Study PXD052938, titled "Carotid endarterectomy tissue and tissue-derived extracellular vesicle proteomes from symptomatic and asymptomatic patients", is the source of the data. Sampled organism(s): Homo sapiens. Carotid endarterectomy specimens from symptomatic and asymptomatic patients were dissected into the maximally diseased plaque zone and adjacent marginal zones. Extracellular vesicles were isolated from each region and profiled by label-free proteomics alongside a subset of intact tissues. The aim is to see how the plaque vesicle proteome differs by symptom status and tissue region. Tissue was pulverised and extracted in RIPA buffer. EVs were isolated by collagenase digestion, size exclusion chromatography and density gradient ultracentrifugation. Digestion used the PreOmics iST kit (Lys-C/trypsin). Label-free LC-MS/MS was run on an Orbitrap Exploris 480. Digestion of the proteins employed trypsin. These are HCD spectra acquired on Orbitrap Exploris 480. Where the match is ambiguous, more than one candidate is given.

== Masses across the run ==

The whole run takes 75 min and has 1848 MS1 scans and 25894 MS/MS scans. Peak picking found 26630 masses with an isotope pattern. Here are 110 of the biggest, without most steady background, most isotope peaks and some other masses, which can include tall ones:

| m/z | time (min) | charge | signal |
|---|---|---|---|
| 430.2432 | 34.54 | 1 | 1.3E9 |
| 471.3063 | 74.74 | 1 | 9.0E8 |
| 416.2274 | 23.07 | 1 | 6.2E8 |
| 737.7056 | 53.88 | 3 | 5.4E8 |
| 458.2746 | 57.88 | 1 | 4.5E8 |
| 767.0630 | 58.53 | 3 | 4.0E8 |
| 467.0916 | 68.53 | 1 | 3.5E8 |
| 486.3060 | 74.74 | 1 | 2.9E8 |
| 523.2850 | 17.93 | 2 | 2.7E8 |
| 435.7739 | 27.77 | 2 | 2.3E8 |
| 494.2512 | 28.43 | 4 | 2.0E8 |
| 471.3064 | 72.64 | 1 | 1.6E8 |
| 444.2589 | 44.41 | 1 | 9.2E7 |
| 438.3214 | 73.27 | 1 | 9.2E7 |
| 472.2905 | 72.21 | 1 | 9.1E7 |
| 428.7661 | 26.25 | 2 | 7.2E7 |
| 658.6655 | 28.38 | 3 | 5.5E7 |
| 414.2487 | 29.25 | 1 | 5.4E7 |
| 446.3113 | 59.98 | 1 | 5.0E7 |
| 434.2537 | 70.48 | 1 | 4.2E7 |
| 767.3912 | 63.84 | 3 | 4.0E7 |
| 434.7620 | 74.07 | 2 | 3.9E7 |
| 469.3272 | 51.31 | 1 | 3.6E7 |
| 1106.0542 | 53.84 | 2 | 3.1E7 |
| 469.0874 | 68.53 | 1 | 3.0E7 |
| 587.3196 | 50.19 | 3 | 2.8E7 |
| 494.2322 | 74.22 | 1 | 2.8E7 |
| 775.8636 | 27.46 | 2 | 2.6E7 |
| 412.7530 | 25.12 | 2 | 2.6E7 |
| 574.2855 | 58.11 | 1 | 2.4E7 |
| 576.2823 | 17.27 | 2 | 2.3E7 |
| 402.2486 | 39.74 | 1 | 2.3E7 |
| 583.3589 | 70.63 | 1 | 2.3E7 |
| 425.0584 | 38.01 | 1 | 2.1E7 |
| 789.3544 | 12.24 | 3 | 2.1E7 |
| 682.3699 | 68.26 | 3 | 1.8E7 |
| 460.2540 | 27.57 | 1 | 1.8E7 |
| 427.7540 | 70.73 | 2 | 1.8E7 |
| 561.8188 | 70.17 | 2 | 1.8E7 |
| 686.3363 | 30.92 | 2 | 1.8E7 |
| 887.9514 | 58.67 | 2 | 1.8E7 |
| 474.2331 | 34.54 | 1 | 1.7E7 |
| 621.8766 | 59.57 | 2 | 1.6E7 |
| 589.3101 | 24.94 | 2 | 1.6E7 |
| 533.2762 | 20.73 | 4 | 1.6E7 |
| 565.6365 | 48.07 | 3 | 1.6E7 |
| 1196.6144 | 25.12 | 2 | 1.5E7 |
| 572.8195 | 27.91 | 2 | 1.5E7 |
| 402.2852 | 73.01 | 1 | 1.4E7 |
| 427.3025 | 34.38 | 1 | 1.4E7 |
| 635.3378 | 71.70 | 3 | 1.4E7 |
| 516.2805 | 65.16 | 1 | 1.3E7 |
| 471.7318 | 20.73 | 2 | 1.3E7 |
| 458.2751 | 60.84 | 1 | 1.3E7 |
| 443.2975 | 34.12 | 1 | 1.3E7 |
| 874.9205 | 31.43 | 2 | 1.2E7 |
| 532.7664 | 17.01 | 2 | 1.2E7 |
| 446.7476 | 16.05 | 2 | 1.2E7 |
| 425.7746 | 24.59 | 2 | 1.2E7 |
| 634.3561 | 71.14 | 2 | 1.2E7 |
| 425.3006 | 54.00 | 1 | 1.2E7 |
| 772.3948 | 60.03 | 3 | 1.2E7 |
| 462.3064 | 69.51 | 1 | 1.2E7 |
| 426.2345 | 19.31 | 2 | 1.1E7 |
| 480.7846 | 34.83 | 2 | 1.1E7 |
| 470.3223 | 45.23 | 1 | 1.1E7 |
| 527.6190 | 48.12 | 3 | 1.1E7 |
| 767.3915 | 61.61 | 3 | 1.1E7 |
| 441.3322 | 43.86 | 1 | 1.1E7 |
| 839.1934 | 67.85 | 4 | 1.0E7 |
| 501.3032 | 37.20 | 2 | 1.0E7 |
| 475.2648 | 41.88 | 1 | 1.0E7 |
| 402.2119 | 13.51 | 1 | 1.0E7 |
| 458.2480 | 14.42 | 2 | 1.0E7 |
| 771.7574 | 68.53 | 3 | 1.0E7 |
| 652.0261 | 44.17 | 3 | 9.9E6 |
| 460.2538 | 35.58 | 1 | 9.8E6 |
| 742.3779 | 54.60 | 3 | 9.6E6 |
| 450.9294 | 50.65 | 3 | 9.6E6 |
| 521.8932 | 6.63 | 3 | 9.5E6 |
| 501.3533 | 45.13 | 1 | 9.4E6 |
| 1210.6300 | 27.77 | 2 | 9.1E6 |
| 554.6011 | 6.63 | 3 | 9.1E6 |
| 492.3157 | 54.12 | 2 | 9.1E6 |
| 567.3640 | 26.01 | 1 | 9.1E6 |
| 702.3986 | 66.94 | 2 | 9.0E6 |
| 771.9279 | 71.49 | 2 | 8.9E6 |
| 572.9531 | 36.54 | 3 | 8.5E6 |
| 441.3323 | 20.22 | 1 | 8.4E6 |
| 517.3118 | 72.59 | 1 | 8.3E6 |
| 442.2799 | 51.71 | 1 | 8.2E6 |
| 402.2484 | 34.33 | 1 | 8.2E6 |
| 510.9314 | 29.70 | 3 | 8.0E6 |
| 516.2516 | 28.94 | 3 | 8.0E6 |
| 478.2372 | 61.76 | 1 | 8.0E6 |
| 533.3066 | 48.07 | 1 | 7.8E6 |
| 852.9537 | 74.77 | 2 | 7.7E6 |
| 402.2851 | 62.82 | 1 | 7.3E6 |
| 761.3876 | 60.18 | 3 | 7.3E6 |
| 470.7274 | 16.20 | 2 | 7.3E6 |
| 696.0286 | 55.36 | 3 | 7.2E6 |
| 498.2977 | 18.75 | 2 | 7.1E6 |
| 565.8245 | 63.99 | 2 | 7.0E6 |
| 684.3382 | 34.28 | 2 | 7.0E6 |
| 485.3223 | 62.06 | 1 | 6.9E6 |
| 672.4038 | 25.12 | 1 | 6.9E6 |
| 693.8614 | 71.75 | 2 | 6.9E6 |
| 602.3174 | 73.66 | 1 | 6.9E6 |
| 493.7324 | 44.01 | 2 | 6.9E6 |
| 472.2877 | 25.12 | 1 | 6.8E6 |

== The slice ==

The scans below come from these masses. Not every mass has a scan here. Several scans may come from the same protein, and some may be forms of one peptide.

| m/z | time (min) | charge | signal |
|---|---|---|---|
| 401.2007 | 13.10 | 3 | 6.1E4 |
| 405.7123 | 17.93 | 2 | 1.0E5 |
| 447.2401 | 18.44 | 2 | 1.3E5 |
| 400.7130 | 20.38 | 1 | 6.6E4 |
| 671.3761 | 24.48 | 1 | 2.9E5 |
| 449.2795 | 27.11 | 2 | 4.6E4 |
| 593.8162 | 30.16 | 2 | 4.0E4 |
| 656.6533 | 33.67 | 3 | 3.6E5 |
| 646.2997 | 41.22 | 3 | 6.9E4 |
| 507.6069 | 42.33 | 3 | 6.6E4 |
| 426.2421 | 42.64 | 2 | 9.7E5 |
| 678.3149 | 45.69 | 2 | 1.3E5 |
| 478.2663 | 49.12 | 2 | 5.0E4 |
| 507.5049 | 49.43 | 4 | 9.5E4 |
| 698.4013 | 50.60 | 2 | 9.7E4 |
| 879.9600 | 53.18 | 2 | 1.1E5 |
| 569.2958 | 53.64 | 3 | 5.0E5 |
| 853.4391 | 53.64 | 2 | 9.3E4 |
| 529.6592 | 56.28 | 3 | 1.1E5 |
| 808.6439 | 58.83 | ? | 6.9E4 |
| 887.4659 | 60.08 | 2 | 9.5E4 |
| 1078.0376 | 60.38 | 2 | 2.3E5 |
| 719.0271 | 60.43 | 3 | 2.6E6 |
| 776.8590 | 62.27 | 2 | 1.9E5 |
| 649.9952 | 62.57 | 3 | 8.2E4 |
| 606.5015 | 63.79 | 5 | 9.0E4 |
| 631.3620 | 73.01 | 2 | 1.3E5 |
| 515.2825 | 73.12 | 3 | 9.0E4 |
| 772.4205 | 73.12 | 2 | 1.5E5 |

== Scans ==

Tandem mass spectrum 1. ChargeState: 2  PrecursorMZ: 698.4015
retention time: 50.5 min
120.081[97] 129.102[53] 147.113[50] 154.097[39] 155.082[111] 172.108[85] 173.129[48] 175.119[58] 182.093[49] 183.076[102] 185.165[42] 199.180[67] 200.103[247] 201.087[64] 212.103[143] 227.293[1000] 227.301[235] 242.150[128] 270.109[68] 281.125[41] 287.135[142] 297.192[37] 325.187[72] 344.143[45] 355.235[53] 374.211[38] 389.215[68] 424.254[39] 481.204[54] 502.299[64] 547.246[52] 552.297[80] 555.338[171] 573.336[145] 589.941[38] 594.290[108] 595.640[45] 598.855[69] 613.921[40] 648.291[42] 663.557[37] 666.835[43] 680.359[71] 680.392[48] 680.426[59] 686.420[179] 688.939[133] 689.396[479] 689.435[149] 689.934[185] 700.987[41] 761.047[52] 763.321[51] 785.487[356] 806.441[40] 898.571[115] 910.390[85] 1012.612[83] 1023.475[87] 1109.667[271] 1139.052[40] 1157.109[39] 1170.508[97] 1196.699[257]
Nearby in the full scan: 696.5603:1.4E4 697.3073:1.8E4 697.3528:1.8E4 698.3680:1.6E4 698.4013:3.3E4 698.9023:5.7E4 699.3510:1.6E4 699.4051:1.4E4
Assignments: y_1 +K = 147.113, y_4 +AGN = 389.215, y_5 +L = 502.299, y_6 +A = 573.336, y_7 +I = 686.420, y_8 +V = 785.487, y_9 +I = 898.571, y_10 +N = 1012.612, y_11 +P = 1109.667, y_11^2+ = 555.338, y_12 +S = 1196.699, y_12^2+ = 598.855, b_2 +QA = 200.103, b_3 +S = 287.135, y_1-H2O = 129.102, b_2-H2O = 182.093, b_2-NH3 = 183.076, b_3-NH3 = 270.109, b_5-NH3 = 481.204, b_6-NH3 = 594.290, b_8-NH3 = 806.441, a_2 = 172.108, p-H2O^2+ = 689.396, int(PN) = 212.103, int(LAG) = 242.150, int(PNI) = 325.187, int(PNIV) = 424.254
Sequences that fit:
1) QASPNIVIALAGNK - 99%
Source protein: Ras-related protein Rab-5C (RAB5C, P51148)
Looks chimeric with: IIM(+15.99)LFTDGGEER, 2+, precursor 698.84. Ions: y_1 = 175.119, b_3 = 374.211, y_5 = 547.246, y_7 = 763.321, y_8 = 910.390, y_9 = 1023.475, y_10 = 1170.508

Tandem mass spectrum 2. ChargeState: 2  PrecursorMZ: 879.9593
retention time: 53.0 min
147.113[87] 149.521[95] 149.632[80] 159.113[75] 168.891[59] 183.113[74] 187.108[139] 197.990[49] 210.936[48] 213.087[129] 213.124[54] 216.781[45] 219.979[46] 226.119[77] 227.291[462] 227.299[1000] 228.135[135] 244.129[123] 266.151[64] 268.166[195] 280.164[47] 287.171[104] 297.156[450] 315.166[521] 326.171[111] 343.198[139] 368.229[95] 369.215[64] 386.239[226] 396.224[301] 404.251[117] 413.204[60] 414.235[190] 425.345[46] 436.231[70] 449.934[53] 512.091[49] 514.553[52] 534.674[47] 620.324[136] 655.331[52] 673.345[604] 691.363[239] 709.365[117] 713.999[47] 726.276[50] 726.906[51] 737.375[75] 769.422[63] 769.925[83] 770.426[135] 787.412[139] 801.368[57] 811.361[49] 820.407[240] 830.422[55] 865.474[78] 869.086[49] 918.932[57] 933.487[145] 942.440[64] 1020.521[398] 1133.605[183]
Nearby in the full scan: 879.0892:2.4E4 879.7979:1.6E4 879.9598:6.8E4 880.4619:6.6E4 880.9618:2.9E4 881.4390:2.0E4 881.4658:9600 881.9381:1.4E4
Assignments: y_1 +K = 147.113, y_4 +GSI = 404.251, y_6 +SE = 620.324, y_7 +A = 691.363, y_8 +E = 820.407, y_9 +L = 933.487, y_10 +S = 1020.521, y_11 +L = 1133.605, y_13^2+ +PD = 673.345, y_15^2+ +GA = 737.375, y_17^2+ +SV = 830.422, b_2 +VS = 187.108, b_4 +VG = 343.198, b_5 +A = 414.235, y_4-H2O = 386.239, b_3-H2O = 268.166, b_5-H2O = 396.224, a_2 = 159.113, int(GAP) = 226.119, int(VGA) = 228.135, int(SVG) = 244.129, int(SVGA) = 315.166, int(PDL) = 326.171, int(PDLS) = 413.204, int(PDLSLE) = 655.331
Sequences that fit:
1) VSVGAPDLSLEASEGSIK - 99%
Source protein: Neuroblast differentiation-associated protein AHNAK (AHNAK, Q09666)

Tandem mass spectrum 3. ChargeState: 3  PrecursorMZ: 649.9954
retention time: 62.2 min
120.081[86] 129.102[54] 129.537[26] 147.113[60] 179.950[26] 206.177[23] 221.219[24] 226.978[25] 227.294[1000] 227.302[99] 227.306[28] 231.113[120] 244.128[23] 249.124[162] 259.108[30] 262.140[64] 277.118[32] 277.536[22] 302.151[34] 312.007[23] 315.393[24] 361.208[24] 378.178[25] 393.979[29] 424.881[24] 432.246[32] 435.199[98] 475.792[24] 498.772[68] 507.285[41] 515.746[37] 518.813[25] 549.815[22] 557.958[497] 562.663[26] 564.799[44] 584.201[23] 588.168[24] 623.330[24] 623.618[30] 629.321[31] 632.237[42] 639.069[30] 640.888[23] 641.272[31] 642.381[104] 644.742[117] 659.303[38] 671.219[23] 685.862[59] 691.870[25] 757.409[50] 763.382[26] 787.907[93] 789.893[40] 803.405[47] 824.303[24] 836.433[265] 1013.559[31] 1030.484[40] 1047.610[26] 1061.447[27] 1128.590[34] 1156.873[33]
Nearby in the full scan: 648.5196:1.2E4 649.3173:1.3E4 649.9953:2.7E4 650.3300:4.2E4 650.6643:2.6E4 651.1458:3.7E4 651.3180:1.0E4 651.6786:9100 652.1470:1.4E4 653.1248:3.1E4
Assignments: y_1 +K = 147.113, y_2 +D = 262.140, y_3 +V = 361.208, y_4 +A = 432.246, y_6 +PL = 642.381, y_7 +D = 757.409, y_9 +QK = 1013.559, y_9^2+ = 507.285, y_10 +N(+0.98) = 1128.590, y_10^2+ = 564.799, y_11^2+ +E = 629.321, y_12^2+ +L = 685.862, y_14^2+ +GF = 787.907, y_15^2+ +P = 836.433, y_15^3+ = 557.958, b_2 +EF = 277.118, y_1-H2O = 129.102, y_2-H2O = 244.128, y_9-NH3^2+ = 498.772, b_2-H2O = 259.108, a_2 = 249.124, int(FPG) = 302.151, int(PGFLEN(+0.98)) = 659.303, imm. F = 120.081
Sequences that fit:
1) EFPGFLEN(+0.98)QKDPLAVDK - 98%
Source protein: Protein S100-A10 (S100A10, P60903)

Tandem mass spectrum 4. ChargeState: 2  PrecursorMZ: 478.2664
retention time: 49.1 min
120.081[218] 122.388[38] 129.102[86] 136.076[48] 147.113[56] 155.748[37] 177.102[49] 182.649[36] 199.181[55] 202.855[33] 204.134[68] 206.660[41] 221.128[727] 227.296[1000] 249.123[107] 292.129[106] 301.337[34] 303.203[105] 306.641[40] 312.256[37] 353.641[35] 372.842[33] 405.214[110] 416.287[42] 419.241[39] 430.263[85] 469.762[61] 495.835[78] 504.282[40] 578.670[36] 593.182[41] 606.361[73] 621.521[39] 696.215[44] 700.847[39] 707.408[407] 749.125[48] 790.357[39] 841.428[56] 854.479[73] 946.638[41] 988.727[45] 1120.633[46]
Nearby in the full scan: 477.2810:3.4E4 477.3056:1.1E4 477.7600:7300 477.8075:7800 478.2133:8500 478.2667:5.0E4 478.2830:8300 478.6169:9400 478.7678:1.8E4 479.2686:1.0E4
Assignments: y_1 +K = 147.113, y_2 +G = 204.134, y_3 +V = 303.203, y_4 +L = 416.287, y_5 +W(+3.99) = 606.361, y_6 +T = 707.408, y_7 +F = 854.479, b_2 +TF = 249.123, y_1-H2O = 129.102, a_2 = 221.128, int(TW(+3.99)) = 292.129, int(TW(+3.99)L) = 405.214, int(TW(+3.99)LV) = 504.282, imm. F = 120.081
Sequences that fit:
1) TFTW(+3.99)LVGK - 90%
Source protein: Unconventional myosin-Ic (MYO1C, O00159)

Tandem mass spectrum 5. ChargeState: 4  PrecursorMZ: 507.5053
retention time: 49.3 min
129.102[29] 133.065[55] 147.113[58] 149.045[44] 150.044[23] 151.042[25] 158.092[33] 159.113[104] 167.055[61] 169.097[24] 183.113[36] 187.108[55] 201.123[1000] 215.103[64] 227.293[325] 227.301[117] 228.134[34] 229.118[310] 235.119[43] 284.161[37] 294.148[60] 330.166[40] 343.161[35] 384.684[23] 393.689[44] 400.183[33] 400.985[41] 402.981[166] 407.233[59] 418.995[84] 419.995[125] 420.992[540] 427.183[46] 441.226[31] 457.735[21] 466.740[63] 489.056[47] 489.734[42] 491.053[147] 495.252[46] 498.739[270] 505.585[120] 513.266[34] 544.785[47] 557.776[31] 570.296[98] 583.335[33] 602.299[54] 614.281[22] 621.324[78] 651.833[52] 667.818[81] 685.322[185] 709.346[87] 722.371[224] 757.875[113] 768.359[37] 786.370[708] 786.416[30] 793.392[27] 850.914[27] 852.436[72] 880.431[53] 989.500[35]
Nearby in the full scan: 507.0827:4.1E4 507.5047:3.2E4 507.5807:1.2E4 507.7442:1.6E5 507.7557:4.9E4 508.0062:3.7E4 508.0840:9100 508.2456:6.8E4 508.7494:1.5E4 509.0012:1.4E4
Assignments: y_1 +K = 147.113, y_4 +WHL = 583.335, y_7 +GPD = 852.436, y_8 +H = 989.500, y_8^2+ = 495.252, y_9^2+ +V = 544.785, y_10^2+ +D = 602.299, y_11^2+ +V = 651.833, y_12^2+ +D = 709.346, y_13^2+ +P = 757.875, y_13^3+ = 505.585, y_14^2+ +A = 793.392, b_2 +VD = 215.103, b_5 +INA = 513.266, y_1-H2O = 129.102, a_2 = 187.108
Sequences that fit:
1) VDINAPDVDVHGPDWHLK - 90%
Source protein: Neuroblast differentiation-associated protein AHNAK (AHNAK, Q09666)

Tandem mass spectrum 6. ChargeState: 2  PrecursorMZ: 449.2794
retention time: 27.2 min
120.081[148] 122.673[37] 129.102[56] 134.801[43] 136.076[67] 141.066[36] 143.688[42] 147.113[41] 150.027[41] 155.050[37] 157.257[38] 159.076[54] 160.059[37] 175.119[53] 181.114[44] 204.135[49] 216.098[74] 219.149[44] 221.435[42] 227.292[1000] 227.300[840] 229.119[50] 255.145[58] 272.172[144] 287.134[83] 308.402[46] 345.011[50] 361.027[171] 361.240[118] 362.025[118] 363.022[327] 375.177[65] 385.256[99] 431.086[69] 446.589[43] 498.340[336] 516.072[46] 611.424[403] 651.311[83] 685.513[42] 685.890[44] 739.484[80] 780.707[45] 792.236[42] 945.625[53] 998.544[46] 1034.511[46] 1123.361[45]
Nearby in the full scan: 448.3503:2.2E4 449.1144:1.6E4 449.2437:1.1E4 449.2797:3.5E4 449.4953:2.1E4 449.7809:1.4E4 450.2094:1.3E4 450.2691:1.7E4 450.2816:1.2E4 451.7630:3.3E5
Assignments: y_1 +R = 175.119, y_2 +P = 272.172, y_3 +I = 385.256, y_4 +I = 498.340, y_5 +I = 611.424, y_6 +Q = 739.484, b_2 +AS = 159.076, b_3 +Q = 287.134, y_2-NH3 = 255.145, b_2-H2O = 141.066
Sequences that fit:
1) ASQIIIPR - 99%
Source protein: Integrin alpha-1 (ITGA1, P56199)

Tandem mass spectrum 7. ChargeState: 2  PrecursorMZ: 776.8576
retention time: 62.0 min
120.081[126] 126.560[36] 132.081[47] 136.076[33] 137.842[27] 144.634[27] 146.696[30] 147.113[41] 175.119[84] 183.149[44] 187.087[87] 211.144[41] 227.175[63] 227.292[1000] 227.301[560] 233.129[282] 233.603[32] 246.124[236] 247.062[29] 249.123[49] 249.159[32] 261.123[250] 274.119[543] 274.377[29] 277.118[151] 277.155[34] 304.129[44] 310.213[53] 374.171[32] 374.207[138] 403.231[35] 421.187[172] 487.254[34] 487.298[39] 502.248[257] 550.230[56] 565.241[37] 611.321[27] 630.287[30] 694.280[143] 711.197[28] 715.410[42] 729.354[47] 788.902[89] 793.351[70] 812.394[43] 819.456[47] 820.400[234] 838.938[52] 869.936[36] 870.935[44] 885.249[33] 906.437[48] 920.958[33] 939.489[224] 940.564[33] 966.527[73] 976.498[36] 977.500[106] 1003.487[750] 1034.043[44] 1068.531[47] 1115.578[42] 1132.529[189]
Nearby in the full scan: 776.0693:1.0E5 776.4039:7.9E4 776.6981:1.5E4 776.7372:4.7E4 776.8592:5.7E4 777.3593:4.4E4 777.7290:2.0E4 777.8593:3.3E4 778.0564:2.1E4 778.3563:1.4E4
Assignments: y_1 +R = 175.119, y_4 +DM(+15.99)Q = 565.241, y_5 +E = 694.280, y_6 +V = 793.351, y_7 +L = 906.437, y_8 +P = 1003.487, y_8^2+ = 502.248, y_9 +E = 1132.529, b_2 +SW = 274.119, b_3 +F = 421.187, b_4 +E = 550.230, y_5-CH4SO = 630.287, y_6-CH4SO = 729.354, y_8-CH4SO = 939.489, y_9-CH4SO = 1068.531, a_2 = 246.124, int(PLV) = 310.213, int(FEP) = 374.171, int(FEPL) = 487.254, imm. F = 120.081
Sequences that fit:
1) SWFEPLVEDM(+15.99)QR - 99%
Source protein: Apolipoprotein E (APOE, P02649)

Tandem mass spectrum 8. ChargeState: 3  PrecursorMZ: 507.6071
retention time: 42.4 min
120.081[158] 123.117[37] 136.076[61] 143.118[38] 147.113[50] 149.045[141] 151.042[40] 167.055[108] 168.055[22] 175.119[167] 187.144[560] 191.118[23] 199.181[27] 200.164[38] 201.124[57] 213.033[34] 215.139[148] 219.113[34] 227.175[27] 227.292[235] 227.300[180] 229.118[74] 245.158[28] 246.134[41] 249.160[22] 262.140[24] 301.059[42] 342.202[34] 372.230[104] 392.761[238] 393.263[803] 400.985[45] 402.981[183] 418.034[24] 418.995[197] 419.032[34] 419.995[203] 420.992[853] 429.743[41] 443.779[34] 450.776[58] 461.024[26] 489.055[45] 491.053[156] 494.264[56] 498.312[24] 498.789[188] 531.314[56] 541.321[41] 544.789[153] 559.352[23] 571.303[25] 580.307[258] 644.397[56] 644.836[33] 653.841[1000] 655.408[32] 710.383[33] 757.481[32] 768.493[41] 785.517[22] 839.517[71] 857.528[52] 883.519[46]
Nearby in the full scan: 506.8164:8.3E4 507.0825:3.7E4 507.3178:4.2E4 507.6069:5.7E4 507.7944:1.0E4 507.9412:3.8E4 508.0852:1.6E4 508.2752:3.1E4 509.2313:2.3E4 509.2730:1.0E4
Assignments: y_1 +R = 175.119, y_6^2+ = 372.230, y_7^2+ +D = 429.743, y_8^2+ +E = 494.264, y_9^2+ +T = 544.789, y_10^2+ +A = 580.307, y_11^2+ +F = 653.841, y_12^2+ +L = 710.383, b_2 +TL = 215.139, y_4-H2O = 541.321, y_10-H2O^2+ = 571.303, y_11-H2O^2+ = 644.836, a_2 = 187.144, int(LEV) = 342.202, imm. F = 120.081
Sequences that fit:
1) TLFATEDALEVRR - 99%
Source protein: Unconventional myosin-Ic (MYO1C, O00159)

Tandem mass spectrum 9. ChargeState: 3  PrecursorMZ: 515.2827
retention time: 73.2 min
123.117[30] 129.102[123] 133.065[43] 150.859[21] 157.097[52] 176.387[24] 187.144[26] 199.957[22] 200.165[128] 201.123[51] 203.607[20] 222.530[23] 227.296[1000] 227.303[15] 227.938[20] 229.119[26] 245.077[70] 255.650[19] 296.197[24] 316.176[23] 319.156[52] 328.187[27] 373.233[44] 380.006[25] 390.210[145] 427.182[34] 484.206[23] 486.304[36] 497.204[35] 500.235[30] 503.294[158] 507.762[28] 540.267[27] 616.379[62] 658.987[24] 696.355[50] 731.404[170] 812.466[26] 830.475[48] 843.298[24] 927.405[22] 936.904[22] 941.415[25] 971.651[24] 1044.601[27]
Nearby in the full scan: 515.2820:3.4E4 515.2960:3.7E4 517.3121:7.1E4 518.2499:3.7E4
Assignments: y_3 +TNR = 390.210, y_4 +L = 503.294, y_5 +I = 616.379, y_6 +N(+0.98) = 731.404, y_7 +V = 830.475, y_9 +TI = 1044.601, b_2 +GV = 157.097, b_5 +DEV = 500.235, y_7-H2O = 812.466, b_7-H2O = 696.355, a_2 = 129.102, int(IVN(+0.98)) = 328.187
Sequences that fit:
1) GVDEVTIVN(+0.98)ILTNR - 99%
Source protein: Annexin A2 (ANXA2, P07355)

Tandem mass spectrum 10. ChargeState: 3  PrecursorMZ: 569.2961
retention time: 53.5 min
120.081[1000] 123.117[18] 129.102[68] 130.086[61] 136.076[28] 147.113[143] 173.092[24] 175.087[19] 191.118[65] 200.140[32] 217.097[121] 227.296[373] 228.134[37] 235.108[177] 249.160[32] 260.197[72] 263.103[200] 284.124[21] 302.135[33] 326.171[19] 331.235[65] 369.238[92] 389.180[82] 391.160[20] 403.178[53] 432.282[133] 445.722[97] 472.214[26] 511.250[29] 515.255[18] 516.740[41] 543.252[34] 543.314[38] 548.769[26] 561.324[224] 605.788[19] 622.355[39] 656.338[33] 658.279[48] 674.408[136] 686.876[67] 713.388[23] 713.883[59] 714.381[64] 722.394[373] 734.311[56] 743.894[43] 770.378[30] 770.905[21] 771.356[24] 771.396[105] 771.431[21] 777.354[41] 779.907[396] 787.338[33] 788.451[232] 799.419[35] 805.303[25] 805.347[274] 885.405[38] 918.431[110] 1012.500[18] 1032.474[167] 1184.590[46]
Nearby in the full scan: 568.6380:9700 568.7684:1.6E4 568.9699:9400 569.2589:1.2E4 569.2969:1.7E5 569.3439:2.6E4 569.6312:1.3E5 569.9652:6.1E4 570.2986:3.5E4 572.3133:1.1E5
Assignments: y_1 +K = 147.113, y_2 +I = 260.197, y_3 +A = 331.235, y_4 +T = 432.282, y_5 +E = 561.324, y_6 +I = 674.408, y_7 +N = 788.451, y_11^2+ = 622.355, y_12^2+ +E = 686.876, y_13^2+ +A = 722.394, y_14^2+ +D = 779.907, b_2 +FD = 263.103, b_6 = 734.311, b_7 +A = 805.347, b_7^2+ = 403.178, b_8 +L = 918.431, b_9 +N = 1032.474, b_9^2+ = 516.740, y_1-H2O = 129.102, y_1-NH3 = 130.086, y_5-H2O = 543.314, y_7-NH3 = 771.431, y_13-H2O^2+ = 713.388, y_13-NH3^2+ = 713.883, y_14-H2O^2+ = 770.905, b_7-H2O = 787.338, a_2 = 235.108, a_7 = 777.354, int(TA) = 173.092, int(LN-CO) = 200.140, int(LN) = 228.134, int(ETA-H2O) = 284.124, int(ETA) = 302.135, int(DAER) = 472.214, imm. F = 120.081, y_13-NH3^2+ iso1 = 714.381
Sequences that fit:
1) FDAERDALNIETAIK - 99%
Source protein: Annexin A2 (ANXA2, P07355) (or a close relative)

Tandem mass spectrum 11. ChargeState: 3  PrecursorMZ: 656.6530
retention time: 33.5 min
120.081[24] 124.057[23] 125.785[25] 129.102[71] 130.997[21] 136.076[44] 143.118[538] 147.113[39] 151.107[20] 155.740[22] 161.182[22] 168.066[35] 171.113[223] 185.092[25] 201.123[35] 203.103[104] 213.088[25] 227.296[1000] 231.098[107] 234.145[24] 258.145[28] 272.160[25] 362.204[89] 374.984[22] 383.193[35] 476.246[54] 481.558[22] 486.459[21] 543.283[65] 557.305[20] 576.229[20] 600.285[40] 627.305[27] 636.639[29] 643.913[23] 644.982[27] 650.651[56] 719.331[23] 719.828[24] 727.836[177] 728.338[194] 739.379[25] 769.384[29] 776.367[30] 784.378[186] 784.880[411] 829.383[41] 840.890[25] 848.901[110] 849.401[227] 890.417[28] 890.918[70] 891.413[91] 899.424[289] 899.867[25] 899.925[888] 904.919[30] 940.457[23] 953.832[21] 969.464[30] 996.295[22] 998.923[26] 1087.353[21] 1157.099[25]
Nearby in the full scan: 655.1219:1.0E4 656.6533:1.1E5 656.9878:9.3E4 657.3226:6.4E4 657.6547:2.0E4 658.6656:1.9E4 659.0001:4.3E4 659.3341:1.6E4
Assignments: y_1 +K = 147.113, y_3 +SQ = 362.204, y_4 +N = 476.246, y_6 +YW(+3.99) = 829.383, y_12^2+ = 727.836, y_13^2+ +L = 784.378, y_14^2+ +E = 848.901, y_15^2+ +T = 899.424, b_2 +AV = 171.113, b_3 +T = 272.160, y_1-H2O = 129.102, y_2-NH3 = 258.145, y_15-H2O^2+ = 890.417, y_15-NH3^2+ = 890.918, b_4-H2O = 383.193, a_2 = 143.118, p-H2O^3+ = 650.651, int(PDAEY) = 576.229, imm. Y = 136.076, y_12^2+ iso1 = 728.338, y_15-NH3^2+ iso1 = 891.413
Sequences that fit:
1) AVTELGRPDAEYW(+3.99)NSQK - 85%
Source protein: HLA class II histocompatibility antigen, DRB1 beta chain (HLA-DRB1, P01911) (or a close relative)

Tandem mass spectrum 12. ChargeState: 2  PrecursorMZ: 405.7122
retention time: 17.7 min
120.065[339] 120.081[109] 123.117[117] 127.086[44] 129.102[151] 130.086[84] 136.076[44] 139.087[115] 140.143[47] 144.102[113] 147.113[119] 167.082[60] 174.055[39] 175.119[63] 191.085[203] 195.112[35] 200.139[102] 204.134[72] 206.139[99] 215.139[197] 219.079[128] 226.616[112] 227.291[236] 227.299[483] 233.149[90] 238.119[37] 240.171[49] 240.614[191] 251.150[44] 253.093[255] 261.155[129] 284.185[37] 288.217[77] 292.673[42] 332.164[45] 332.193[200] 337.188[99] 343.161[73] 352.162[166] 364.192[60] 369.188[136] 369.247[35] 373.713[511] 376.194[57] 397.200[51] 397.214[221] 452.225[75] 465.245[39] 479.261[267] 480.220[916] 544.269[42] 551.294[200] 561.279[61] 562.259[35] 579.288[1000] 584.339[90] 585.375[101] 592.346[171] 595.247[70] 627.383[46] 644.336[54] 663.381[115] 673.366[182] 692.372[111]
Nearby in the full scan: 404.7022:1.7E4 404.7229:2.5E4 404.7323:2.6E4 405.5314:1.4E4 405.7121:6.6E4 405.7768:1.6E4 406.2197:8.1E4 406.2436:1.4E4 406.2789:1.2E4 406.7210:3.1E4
Assignments: y_1 +K = 147.113, y_2 +G = 204.134, y_3 +G = 261.155, y_4 +A = 332.193, y_5 +F = 479.261, y_6 +L = 592.346, y_7 +A = 663.381, b_2 +M(+15.99)A = 219.079, b_3 +L = 332.164, y_1-H2O = 129.102, y_1-NH3 = 130.086, a_2 = 191.085, p-CH4SO^2+ = 373.713, p-NH3^2+ = 397.200, imm. F = 120.081
Sequences that fit:
1) M(+15.99)ALFAGGK - 99%
Source protein: Transmembrane emp24 domain-containing protein 4 (TMED4, Q7Z7H5)

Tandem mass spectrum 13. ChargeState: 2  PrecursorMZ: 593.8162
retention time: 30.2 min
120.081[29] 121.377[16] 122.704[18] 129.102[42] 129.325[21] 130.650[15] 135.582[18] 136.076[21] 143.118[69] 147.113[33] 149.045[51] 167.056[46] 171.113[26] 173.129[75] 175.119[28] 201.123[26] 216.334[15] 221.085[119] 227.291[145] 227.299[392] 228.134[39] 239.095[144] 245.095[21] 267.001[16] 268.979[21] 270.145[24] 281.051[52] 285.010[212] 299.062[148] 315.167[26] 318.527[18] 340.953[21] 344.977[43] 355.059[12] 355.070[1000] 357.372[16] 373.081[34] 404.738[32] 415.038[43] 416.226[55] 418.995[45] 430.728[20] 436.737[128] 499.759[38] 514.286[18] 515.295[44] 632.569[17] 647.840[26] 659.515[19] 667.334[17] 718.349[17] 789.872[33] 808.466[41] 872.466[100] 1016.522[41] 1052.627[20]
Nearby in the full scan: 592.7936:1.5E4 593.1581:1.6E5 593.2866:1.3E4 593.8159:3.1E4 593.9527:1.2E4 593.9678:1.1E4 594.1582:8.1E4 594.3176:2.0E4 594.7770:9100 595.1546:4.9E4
Assignments: y_1 +R = 175.119, y_4 +GSP = 416.226, y_5 +V = 515.295, y_8 +PM(+15.99)I = 872.466, y_8^2+ = 436.737, y_10 +GS = 1016.522, b_2 +GL = 171.113, b_3 +G = 228.134, b_4 +S = 315.167, y_8-CH4SO = 808.466, y_8-CH4SO^2+ = 404.738, y_10-H2O^2+ = 499.759, a_2 = 143.118
Sequences that fit:
1) GLGSPM(+15.99)IVGSPR - 95%
Source protein: Myeloid-associated differentiation marker (MYADM, Q96S97)

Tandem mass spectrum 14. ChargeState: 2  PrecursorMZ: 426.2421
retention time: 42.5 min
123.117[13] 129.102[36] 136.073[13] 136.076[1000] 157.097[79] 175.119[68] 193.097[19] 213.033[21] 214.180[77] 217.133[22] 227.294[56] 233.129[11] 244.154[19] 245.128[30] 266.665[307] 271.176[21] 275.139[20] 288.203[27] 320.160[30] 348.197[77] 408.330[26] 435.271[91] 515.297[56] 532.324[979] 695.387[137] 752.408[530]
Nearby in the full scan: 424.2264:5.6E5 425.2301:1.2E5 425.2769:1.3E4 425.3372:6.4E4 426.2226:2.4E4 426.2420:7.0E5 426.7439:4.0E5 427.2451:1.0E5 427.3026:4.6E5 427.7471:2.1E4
Assignments: y_1 +R = 175.119, y_2 +L = 288.203, y_3 +F = 435.271, y_4 +P = 532.324, y_4^2+ = 266.665, y_5 +Y = 695.387, y_5^2+ = 348.197, y_6 +G = 752.408, b_2 +VG = 157.097, b_3 +Y = 320.160, y_2-NH3 = 271.176, y_4-NH3 = 515.297, a_2 = 129.102, int(PF-CO) = 217.133, int(PF) = 245.128, imm. Y = 136.076
Sequences that fit:
1) VGYPFLR - 99%
Source protein: Integrin alpha-1 (ITGA1, P56199)

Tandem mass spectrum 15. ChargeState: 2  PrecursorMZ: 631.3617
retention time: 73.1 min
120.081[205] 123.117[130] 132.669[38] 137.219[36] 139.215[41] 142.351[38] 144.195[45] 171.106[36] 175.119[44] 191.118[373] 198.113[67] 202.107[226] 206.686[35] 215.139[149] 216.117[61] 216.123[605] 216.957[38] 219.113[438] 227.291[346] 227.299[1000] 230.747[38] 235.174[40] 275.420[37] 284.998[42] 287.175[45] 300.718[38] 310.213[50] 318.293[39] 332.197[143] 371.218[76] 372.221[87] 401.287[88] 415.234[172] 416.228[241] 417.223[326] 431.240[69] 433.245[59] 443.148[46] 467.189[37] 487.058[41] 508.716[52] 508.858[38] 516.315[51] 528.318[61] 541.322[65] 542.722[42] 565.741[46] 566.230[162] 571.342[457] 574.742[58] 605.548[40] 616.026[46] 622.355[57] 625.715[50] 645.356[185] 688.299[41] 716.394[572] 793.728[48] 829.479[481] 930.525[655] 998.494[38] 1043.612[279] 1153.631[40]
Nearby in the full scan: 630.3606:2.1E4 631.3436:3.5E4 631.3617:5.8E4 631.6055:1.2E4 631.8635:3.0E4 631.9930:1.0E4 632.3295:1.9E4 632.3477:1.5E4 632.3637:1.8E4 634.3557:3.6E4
Assignments: y_1 +R = 175.119, y_3 +IL = 401.287, y_4 +D = 516.315, y_5 +E = 645.356, y_6 +A = 716.394, y_7 +L = 829.479, y_8 +T = 930.525, y_9 +L = 1043.612, b_2 +AF = 219.113, b_3 +L = 332.197, b_4 +T = 433.245, b_4-H2O = 415.234, b_5-H2O = 528.318, a_2 = 191.118, p-H2O^2+ = 622.355, int(LT) = 215.139, imm. F = 120.081
Sequences that fit:
1) AFLTLAEDILR - 99%
Source protein: Ras-related protein Rab-10 (RAB10, P61026)

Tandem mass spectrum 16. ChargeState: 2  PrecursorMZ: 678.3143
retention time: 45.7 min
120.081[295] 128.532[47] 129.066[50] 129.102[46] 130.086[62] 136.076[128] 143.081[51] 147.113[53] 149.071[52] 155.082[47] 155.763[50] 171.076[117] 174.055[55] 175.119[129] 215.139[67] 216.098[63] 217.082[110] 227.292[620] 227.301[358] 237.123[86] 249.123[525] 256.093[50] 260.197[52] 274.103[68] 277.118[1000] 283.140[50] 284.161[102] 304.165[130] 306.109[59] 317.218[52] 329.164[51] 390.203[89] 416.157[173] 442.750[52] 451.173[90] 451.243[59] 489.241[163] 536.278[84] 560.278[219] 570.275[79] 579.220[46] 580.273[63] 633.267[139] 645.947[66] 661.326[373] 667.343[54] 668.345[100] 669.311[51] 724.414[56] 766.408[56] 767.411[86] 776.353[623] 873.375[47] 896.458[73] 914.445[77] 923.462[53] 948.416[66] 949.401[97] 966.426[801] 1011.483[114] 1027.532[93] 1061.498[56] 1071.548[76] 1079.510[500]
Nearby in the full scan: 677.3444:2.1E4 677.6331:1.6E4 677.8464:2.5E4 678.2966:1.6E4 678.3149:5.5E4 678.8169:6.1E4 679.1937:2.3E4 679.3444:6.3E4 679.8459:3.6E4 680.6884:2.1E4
Assignments: y_1 +R = 175.119, y_4 +GQE = 489.241, y_5 +A = 560.278, y_6 +T = 661.326, y_7 +D = 776.353, y_8 +W(+3.99) = 966.426, y_9 +I = 1079.510, b_2 +FE = 277.118, b_3 +I = 390.203, b_4 +W(+3.99) = 580.273, y_8-H2O = 948.416, y_8-NH3 = 949.401, y_9-H2O = 1061.498, a_2 = 249.123, p-H2O^2+ = 669.311, int(AG) = 129.066, int(DT) = 217.082, int(IW(+3.99)) = 304.165, int(W(+3.99)D) = 306.109, imm. F = 120.081
Sequences that fit:
1) FEIW(+3.99)DTAGQER - 90%
Source protein: Ras-related protein Rab-5C (RAB5C, P51148) (or a close relative)

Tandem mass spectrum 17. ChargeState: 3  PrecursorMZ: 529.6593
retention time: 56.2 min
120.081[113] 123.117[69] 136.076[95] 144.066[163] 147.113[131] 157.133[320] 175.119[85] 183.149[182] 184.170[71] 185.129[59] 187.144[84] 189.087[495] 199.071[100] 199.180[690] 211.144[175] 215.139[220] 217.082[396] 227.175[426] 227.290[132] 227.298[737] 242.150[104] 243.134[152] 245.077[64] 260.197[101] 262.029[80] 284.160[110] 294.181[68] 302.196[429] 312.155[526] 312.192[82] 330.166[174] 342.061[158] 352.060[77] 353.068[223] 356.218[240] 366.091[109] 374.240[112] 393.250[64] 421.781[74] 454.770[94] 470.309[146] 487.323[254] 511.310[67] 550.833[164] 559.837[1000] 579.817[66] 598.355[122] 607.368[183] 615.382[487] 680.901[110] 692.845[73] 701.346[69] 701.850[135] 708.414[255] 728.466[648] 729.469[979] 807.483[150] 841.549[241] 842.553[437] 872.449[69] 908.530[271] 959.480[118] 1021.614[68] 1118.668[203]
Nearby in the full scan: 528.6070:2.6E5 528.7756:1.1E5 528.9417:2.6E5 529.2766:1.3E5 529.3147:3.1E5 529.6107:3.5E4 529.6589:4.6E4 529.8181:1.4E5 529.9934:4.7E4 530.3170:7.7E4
Assignments: y_1 +R = 175.119, y_4 +PVV = 470.309, y_5 +H = 607.368, y_6 +T = 708.414, y_7 +V = 807.483, y_8 +T = 908.530, y_8^2+ = 454.770, y_9 +L = 1021.614, y_9^2+ = 511.310, y_10 +P = 1118.668, y_10^2+ = 559.837, y_12^2+ +EI = 680.901, b_2 +LL = 227.175, b_3 +E = 356.218, y_10-H2O^2+ = 550.833, a_2 = 199.180, int(PLT-H2O) = 294.181, int(PLT) = 312.192
Sequences that fit:
1) LLEIPLTVTHPVVR - 99%
Source protein: Alpha-2-macroglobulin (A2M, P01023)

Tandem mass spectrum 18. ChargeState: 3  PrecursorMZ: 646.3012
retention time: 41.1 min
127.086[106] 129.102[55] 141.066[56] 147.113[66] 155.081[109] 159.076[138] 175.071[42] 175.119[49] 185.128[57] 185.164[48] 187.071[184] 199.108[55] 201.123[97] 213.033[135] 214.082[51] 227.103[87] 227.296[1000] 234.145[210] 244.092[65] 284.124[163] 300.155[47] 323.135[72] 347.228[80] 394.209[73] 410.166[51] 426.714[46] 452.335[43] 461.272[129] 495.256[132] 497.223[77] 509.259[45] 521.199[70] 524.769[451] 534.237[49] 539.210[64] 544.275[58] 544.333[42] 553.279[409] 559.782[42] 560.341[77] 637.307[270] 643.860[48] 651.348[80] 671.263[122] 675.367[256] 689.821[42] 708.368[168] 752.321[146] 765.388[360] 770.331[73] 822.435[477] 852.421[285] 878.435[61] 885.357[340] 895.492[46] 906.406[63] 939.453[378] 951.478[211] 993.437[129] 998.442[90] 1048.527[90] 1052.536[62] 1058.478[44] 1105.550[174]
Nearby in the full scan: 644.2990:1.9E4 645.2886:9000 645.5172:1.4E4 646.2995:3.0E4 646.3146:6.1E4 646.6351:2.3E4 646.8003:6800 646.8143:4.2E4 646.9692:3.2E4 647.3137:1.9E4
Assignments: y_1 +K = 147.113, y_3 +GW(+3.99) = 394.209, y_4 +T = 495.256, y_6 +GV = 651.348, y_7 +G = 708.368, y_8 +G = 765.388, y_9 +S = 852.421, y_9^2+ = 426.714, y_10 +S = 939.453, y_11 +I = 1052.536, b_2 +EP = 227.103, b_6 = 671.263, b_7 +V = 770.331, b_8 +D = 885.357, b_9 +I = 998.442, y_1-H2O = 129.102, b_3-H2O = 323.135, b_4-H2O = 410.166, b_5-H2O = 539.210, b_7-H2O = 752.321, a_2 = 199.108
Sequences that fit:
1) EPNSENVDISSGGGVTGW(+3.99)K - 90%
Source protein: Ras-related protein Rab-10 (RAB10, P61026)

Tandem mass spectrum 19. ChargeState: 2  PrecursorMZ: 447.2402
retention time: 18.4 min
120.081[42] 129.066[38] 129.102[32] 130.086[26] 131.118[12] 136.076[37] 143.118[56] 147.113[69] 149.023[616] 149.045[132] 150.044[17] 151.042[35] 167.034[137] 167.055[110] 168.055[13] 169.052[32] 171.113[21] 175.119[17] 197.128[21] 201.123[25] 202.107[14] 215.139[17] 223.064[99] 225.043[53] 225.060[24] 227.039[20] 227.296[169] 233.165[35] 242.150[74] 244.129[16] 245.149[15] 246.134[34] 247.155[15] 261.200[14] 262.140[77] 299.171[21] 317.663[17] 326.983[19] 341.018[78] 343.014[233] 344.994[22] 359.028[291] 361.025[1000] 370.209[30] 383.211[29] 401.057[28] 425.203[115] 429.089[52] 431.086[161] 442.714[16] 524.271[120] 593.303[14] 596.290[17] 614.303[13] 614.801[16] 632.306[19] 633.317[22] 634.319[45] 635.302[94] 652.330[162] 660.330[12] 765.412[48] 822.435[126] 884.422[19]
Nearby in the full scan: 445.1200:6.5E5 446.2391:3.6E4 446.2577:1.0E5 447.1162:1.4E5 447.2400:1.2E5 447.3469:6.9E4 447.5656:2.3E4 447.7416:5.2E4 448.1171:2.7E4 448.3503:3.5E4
Assignments: y_1 +K = 147.113, y_2 +N(+0.98) = 262.140, y_3 +Y = 425.203, y_4 +V = 524.271, y_5 +Q = 652.330, y_6 +L = 765.412, y_6^2+ = 383.211, y_7 +G = 822.435, b_2 +AG = 129.066, b_3 +L = 242.150, b_4 +Q = 370.209, y_1-H2O = 129.102, y_1-NH3 = 130.086, y_2-H2O = 244.129, y_5-NH3 = 635.302, int(GLQ) = 299.171, imm. Y = 136.076
Sequences that fit:
1) AGLQVYN(+0.98)K - 99%
Source protein: CD59 glycoprotein (CD59, P13987)

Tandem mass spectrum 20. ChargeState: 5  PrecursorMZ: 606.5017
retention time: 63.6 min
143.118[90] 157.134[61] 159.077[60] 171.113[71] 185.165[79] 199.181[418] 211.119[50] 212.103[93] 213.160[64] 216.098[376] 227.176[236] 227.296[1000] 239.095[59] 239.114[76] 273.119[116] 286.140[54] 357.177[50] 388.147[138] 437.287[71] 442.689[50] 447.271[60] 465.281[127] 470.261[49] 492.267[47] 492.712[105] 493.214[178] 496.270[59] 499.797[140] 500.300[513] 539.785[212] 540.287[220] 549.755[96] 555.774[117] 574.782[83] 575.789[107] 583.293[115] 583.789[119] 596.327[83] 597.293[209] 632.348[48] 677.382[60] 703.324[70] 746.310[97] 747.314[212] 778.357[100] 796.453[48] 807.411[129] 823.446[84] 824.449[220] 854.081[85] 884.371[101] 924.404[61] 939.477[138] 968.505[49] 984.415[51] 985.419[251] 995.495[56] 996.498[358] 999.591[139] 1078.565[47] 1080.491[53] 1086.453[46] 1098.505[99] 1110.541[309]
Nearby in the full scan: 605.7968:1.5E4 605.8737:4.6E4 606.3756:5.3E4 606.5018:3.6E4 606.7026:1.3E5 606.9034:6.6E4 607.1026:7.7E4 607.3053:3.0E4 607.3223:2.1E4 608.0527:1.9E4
Assignments: y_4 = 492.267, y_7 +SDL = 807.411, y_9^2+ +AL = 496.270, y_10 +S = 1078.565, y_10^2+ = 539.785, y_11^2+ +L = 596.327, b_2 +VA = 171.113, b_3 +D = 286.140, b_4 +A = 357.177, b_5 +L = 470.261, a_2 = 143.118, y_10^2+ iso1 = 540.287
Sequences that fit:
1) VADALTNAVAHVDDM(+15.99)P(+15.99)NALSALSDLHAHK - 20%
2) VADALTNAVAH(+15.99)VDDM(+15.99)PNALSALSDLHAHK - 15%
Source protein: Hemoglobin subunit alpha (HBA1, P69905) (or a close relative), if the peptide is right

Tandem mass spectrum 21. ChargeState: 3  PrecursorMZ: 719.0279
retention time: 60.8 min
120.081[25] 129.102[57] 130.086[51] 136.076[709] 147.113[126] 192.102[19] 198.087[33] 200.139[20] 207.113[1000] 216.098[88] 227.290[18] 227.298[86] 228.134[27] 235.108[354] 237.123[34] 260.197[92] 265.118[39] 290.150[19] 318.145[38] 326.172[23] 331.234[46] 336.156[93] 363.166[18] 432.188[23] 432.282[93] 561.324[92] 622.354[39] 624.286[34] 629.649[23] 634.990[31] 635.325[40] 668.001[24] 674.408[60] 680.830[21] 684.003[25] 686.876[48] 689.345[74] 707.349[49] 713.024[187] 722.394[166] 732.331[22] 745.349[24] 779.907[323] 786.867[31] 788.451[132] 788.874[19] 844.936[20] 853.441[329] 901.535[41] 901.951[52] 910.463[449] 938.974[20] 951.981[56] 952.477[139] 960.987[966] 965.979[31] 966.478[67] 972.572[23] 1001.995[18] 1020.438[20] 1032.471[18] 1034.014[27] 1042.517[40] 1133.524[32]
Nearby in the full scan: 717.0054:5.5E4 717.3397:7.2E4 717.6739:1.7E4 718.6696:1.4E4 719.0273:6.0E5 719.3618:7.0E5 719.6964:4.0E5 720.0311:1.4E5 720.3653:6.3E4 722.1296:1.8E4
Relative to scan 10, the neutral mass is about 449.20 Da heavier. The peaks in common include that scan's y_4, y_5, y_6, y_7, y_11^2+, y_12^2+, y_13^2+ and y_14^2+.
Assignments: y_1 +K = 147.113, y_2 +I = 260.197, y_3 +A = 331.234, y_4 +T = 432.282, y_5 +E = 561.324, y_6 +I = 674.408, y_7 +N = 788.451, y_8 +L = 901.535, y_9 +A = 972.572, y_11^2+ +RD = 622.354, y_12^2+ +E = 686.876, y_13^2+ +A = 722.394, y_14^2+ +D = 779.907, y_15^2+ +F = 853.441, y_16^2+ +N = 910.463, y_17^2+ +T = 960.987, y_18^2+ +Y = 1042.517, b_2 +AY = 235.108, b_3 +T = 336.156, y_1-H2O = 129.102, y_1-NH3 = 130.086, y_15-NH3^2+ = 844.936, y_16-NH3^2+ = 901.951, y_17-H2O^2+ = 951.981, y_17-NH3^2+ = 952.477, y_18-NH3^2+ = 1034.014, b_3-H2O = 318.145, b_4-H2O = 432.188, b_13-H2O^2+ = 732.331, b_14-H2O^2+ = 788.874, a_2 = 207.113, p-H2O^3+ = 713.024, int(TN-H2O) = 198.087, int(LN-CO) = 200.139, int(TN) = 216.098, int(LN) = 228.134, int(YT-CO) = 237.123, int(YT) = 265.118, int(TNF) = 363.166, imm. F = 120.081, imm. Y = 136.076
Sequences that fit:
1) AYTNFDAERDALNIETAIK - 99%
Source protein: Annexin A2 (ANXA2, P07355) (or a close relative)

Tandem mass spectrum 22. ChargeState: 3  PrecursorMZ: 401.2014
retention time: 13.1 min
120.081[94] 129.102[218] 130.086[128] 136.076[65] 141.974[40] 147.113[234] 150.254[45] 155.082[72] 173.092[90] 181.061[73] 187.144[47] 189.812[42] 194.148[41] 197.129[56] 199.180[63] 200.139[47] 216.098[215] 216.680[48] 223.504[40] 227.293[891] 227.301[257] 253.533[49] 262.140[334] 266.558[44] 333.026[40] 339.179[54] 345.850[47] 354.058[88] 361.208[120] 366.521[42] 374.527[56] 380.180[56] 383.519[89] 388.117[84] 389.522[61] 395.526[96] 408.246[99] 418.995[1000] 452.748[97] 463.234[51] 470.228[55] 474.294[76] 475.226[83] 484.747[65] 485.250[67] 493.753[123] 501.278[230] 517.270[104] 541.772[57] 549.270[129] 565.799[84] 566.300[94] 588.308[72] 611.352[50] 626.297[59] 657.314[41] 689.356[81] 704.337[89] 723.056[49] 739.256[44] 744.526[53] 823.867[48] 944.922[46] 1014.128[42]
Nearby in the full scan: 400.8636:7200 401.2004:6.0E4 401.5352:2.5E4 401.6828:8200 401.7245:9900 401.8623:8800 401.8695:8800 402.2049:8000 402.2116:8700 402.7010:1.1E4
Assignments: y_1 +K = 147.113, y_2 +N(+0.98) = 262.140, y_3 +V = 361.208, y_4 +L = 474.294, y_5 +H = 611.352, y_8^2+ +EM(+15.99)V = 493.753, b_2 +SQ = 216.098, y_1-H2O = 129.102, y_1-NH3 = 130.086, y_8-H2O^2+ = 484.747, y_9-NH3^2+ = 549.270, p-NH3^3+ = 395.526, y_8-H2O^2+ iso1 = 485.250
Sequences that fit:
1) SQEM(+15.99)VHLVN(+0.98)K - 99%
Source protein: CD44 antigen (CD44, P16070)

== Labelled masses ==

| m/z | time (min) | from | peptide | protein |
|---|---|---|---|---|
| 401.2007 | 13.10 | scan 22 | SQEM(+15.99)VHLVN(+0.98)K | CD44 |
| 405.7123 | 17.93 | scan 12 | M(+15.99)ALFAGGK | TMED4 |
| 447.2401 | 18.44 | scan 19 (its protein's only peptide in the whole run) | AGLQVYN(+0.98)K | CD59 (rests on one peptide) |
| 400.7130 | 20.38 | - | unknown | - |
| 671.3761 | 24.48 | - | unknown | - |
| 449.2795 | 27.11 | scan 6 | ASQIIIPR | ITGA1 |
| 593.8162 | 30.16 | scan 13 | GLGSPM(+15.99)IVGSPR | MYADM |
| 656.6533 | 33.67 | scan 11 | AVTELGRPDAEYW(+3.99)NSQK | HLA-DRB1 (or a close relative) |
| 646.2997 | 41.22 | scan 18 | EPNSENVDISSGGGVTGW(+3.99)K | RAB10 |
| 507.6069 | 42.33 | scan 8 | TLFATEDALEVRR | MYO1C |
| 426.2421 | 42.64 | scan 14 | VGYPFLR | ITGA1 |
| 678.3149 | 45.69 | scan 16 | FEIW(+3.99)DTAGQER | RAB5C (or a close relative) |
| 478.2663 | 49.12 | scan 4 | TFTW(+3.99)LVGK | MYO1C |
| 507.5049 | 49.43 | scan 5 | VDINAPDVDVHGPDWHLK | AHNAK |
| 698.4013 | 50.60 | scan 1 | QASPNIVIALAGNK | RAB5C |
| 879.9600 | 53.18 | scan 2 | VSVGAPDLSLEASEGSIK | AHNAK |
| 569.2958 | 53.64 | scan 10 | FDAERDALNIETAIK | ANXA2 (or a close relative) |
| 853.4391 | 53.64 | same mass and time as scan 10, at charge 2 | FDAERDALNIETAIK | ANXA2 (or a close relative) |
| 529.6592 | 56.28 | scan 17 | LLEIPLTVTHPVVR | A2M |
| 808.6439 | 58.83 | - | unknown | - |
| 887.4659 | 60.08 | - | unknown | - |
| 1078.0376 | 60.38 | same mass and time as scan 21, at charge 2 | AYTNFDAERDALNIETAIK | ANXA2 (or a close relative) |
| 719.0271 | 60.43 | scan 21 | AYTNFDAERDALNIETAIK | ANXA2 (or a close relative) |
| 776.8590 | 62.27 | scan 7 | SWFEPLVEDM(+15.99)QR | APOE |
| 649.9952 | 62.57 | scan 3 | EFPGFLEN(+0.98)QKDPLAVDK | S100A10 |
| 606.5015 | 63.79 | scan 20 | VADALTNAVAHVDDM(+15.99)P(+15.99)NALSALSDLHAHK (only a guess) | HBA1 (or a close relative), if the peptide is right |
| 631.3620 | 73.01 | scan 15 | AFLTLAEDILR | RAB10 |
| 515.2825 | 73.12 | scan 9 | GVDEVTIVN(+0.98)ILTNR | ANXA2 |
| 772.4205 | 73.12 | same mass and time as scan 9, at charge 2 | GVDEVTIVN(+0.98)ILTNR | ANXA2 |

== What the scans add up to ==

- Scans 1 and 16: 2 peptides of Ras-related protein Rab-5C (RAB5C, P51148). These scans cover residues 72-82 and 122-135 of its 216 residues. 1 of the peptides could also come from a close relative.
- Scans 2 and 5: 2 peptides of Neuroblast differentiation-associated protein AHNAK (AHNAK, Q09666). These scans cover residues 3584-3601 and 5385-5402 of its 5890 residues.
- Scans 4 and 8: 2 peptides of Unconventional myosin-Ic (MYO1C, O00159). These scans cover residues 389-396 and 722-734 of its 1063 residues.
- Scans 6 and 14: 2 peptides of Integrin alpha-1 (ITGA1, P56199). These scans cover residues 410-417 and 888-894 of its 1179 residues.
- Scans 9, 10 and 21: 3 peptides of Annexin A2 (ANXA2, P07355). These scans cover residues 29-47 and 50-63 of its 339 residues. 2 of the peptides could also come from a close relative.
- Scans 15 and 18: 2 peptides of Ras-related protein Rab-10 (RAB10, P61026). These scans cover residues 162-172 and 178-196 of its 200 residues.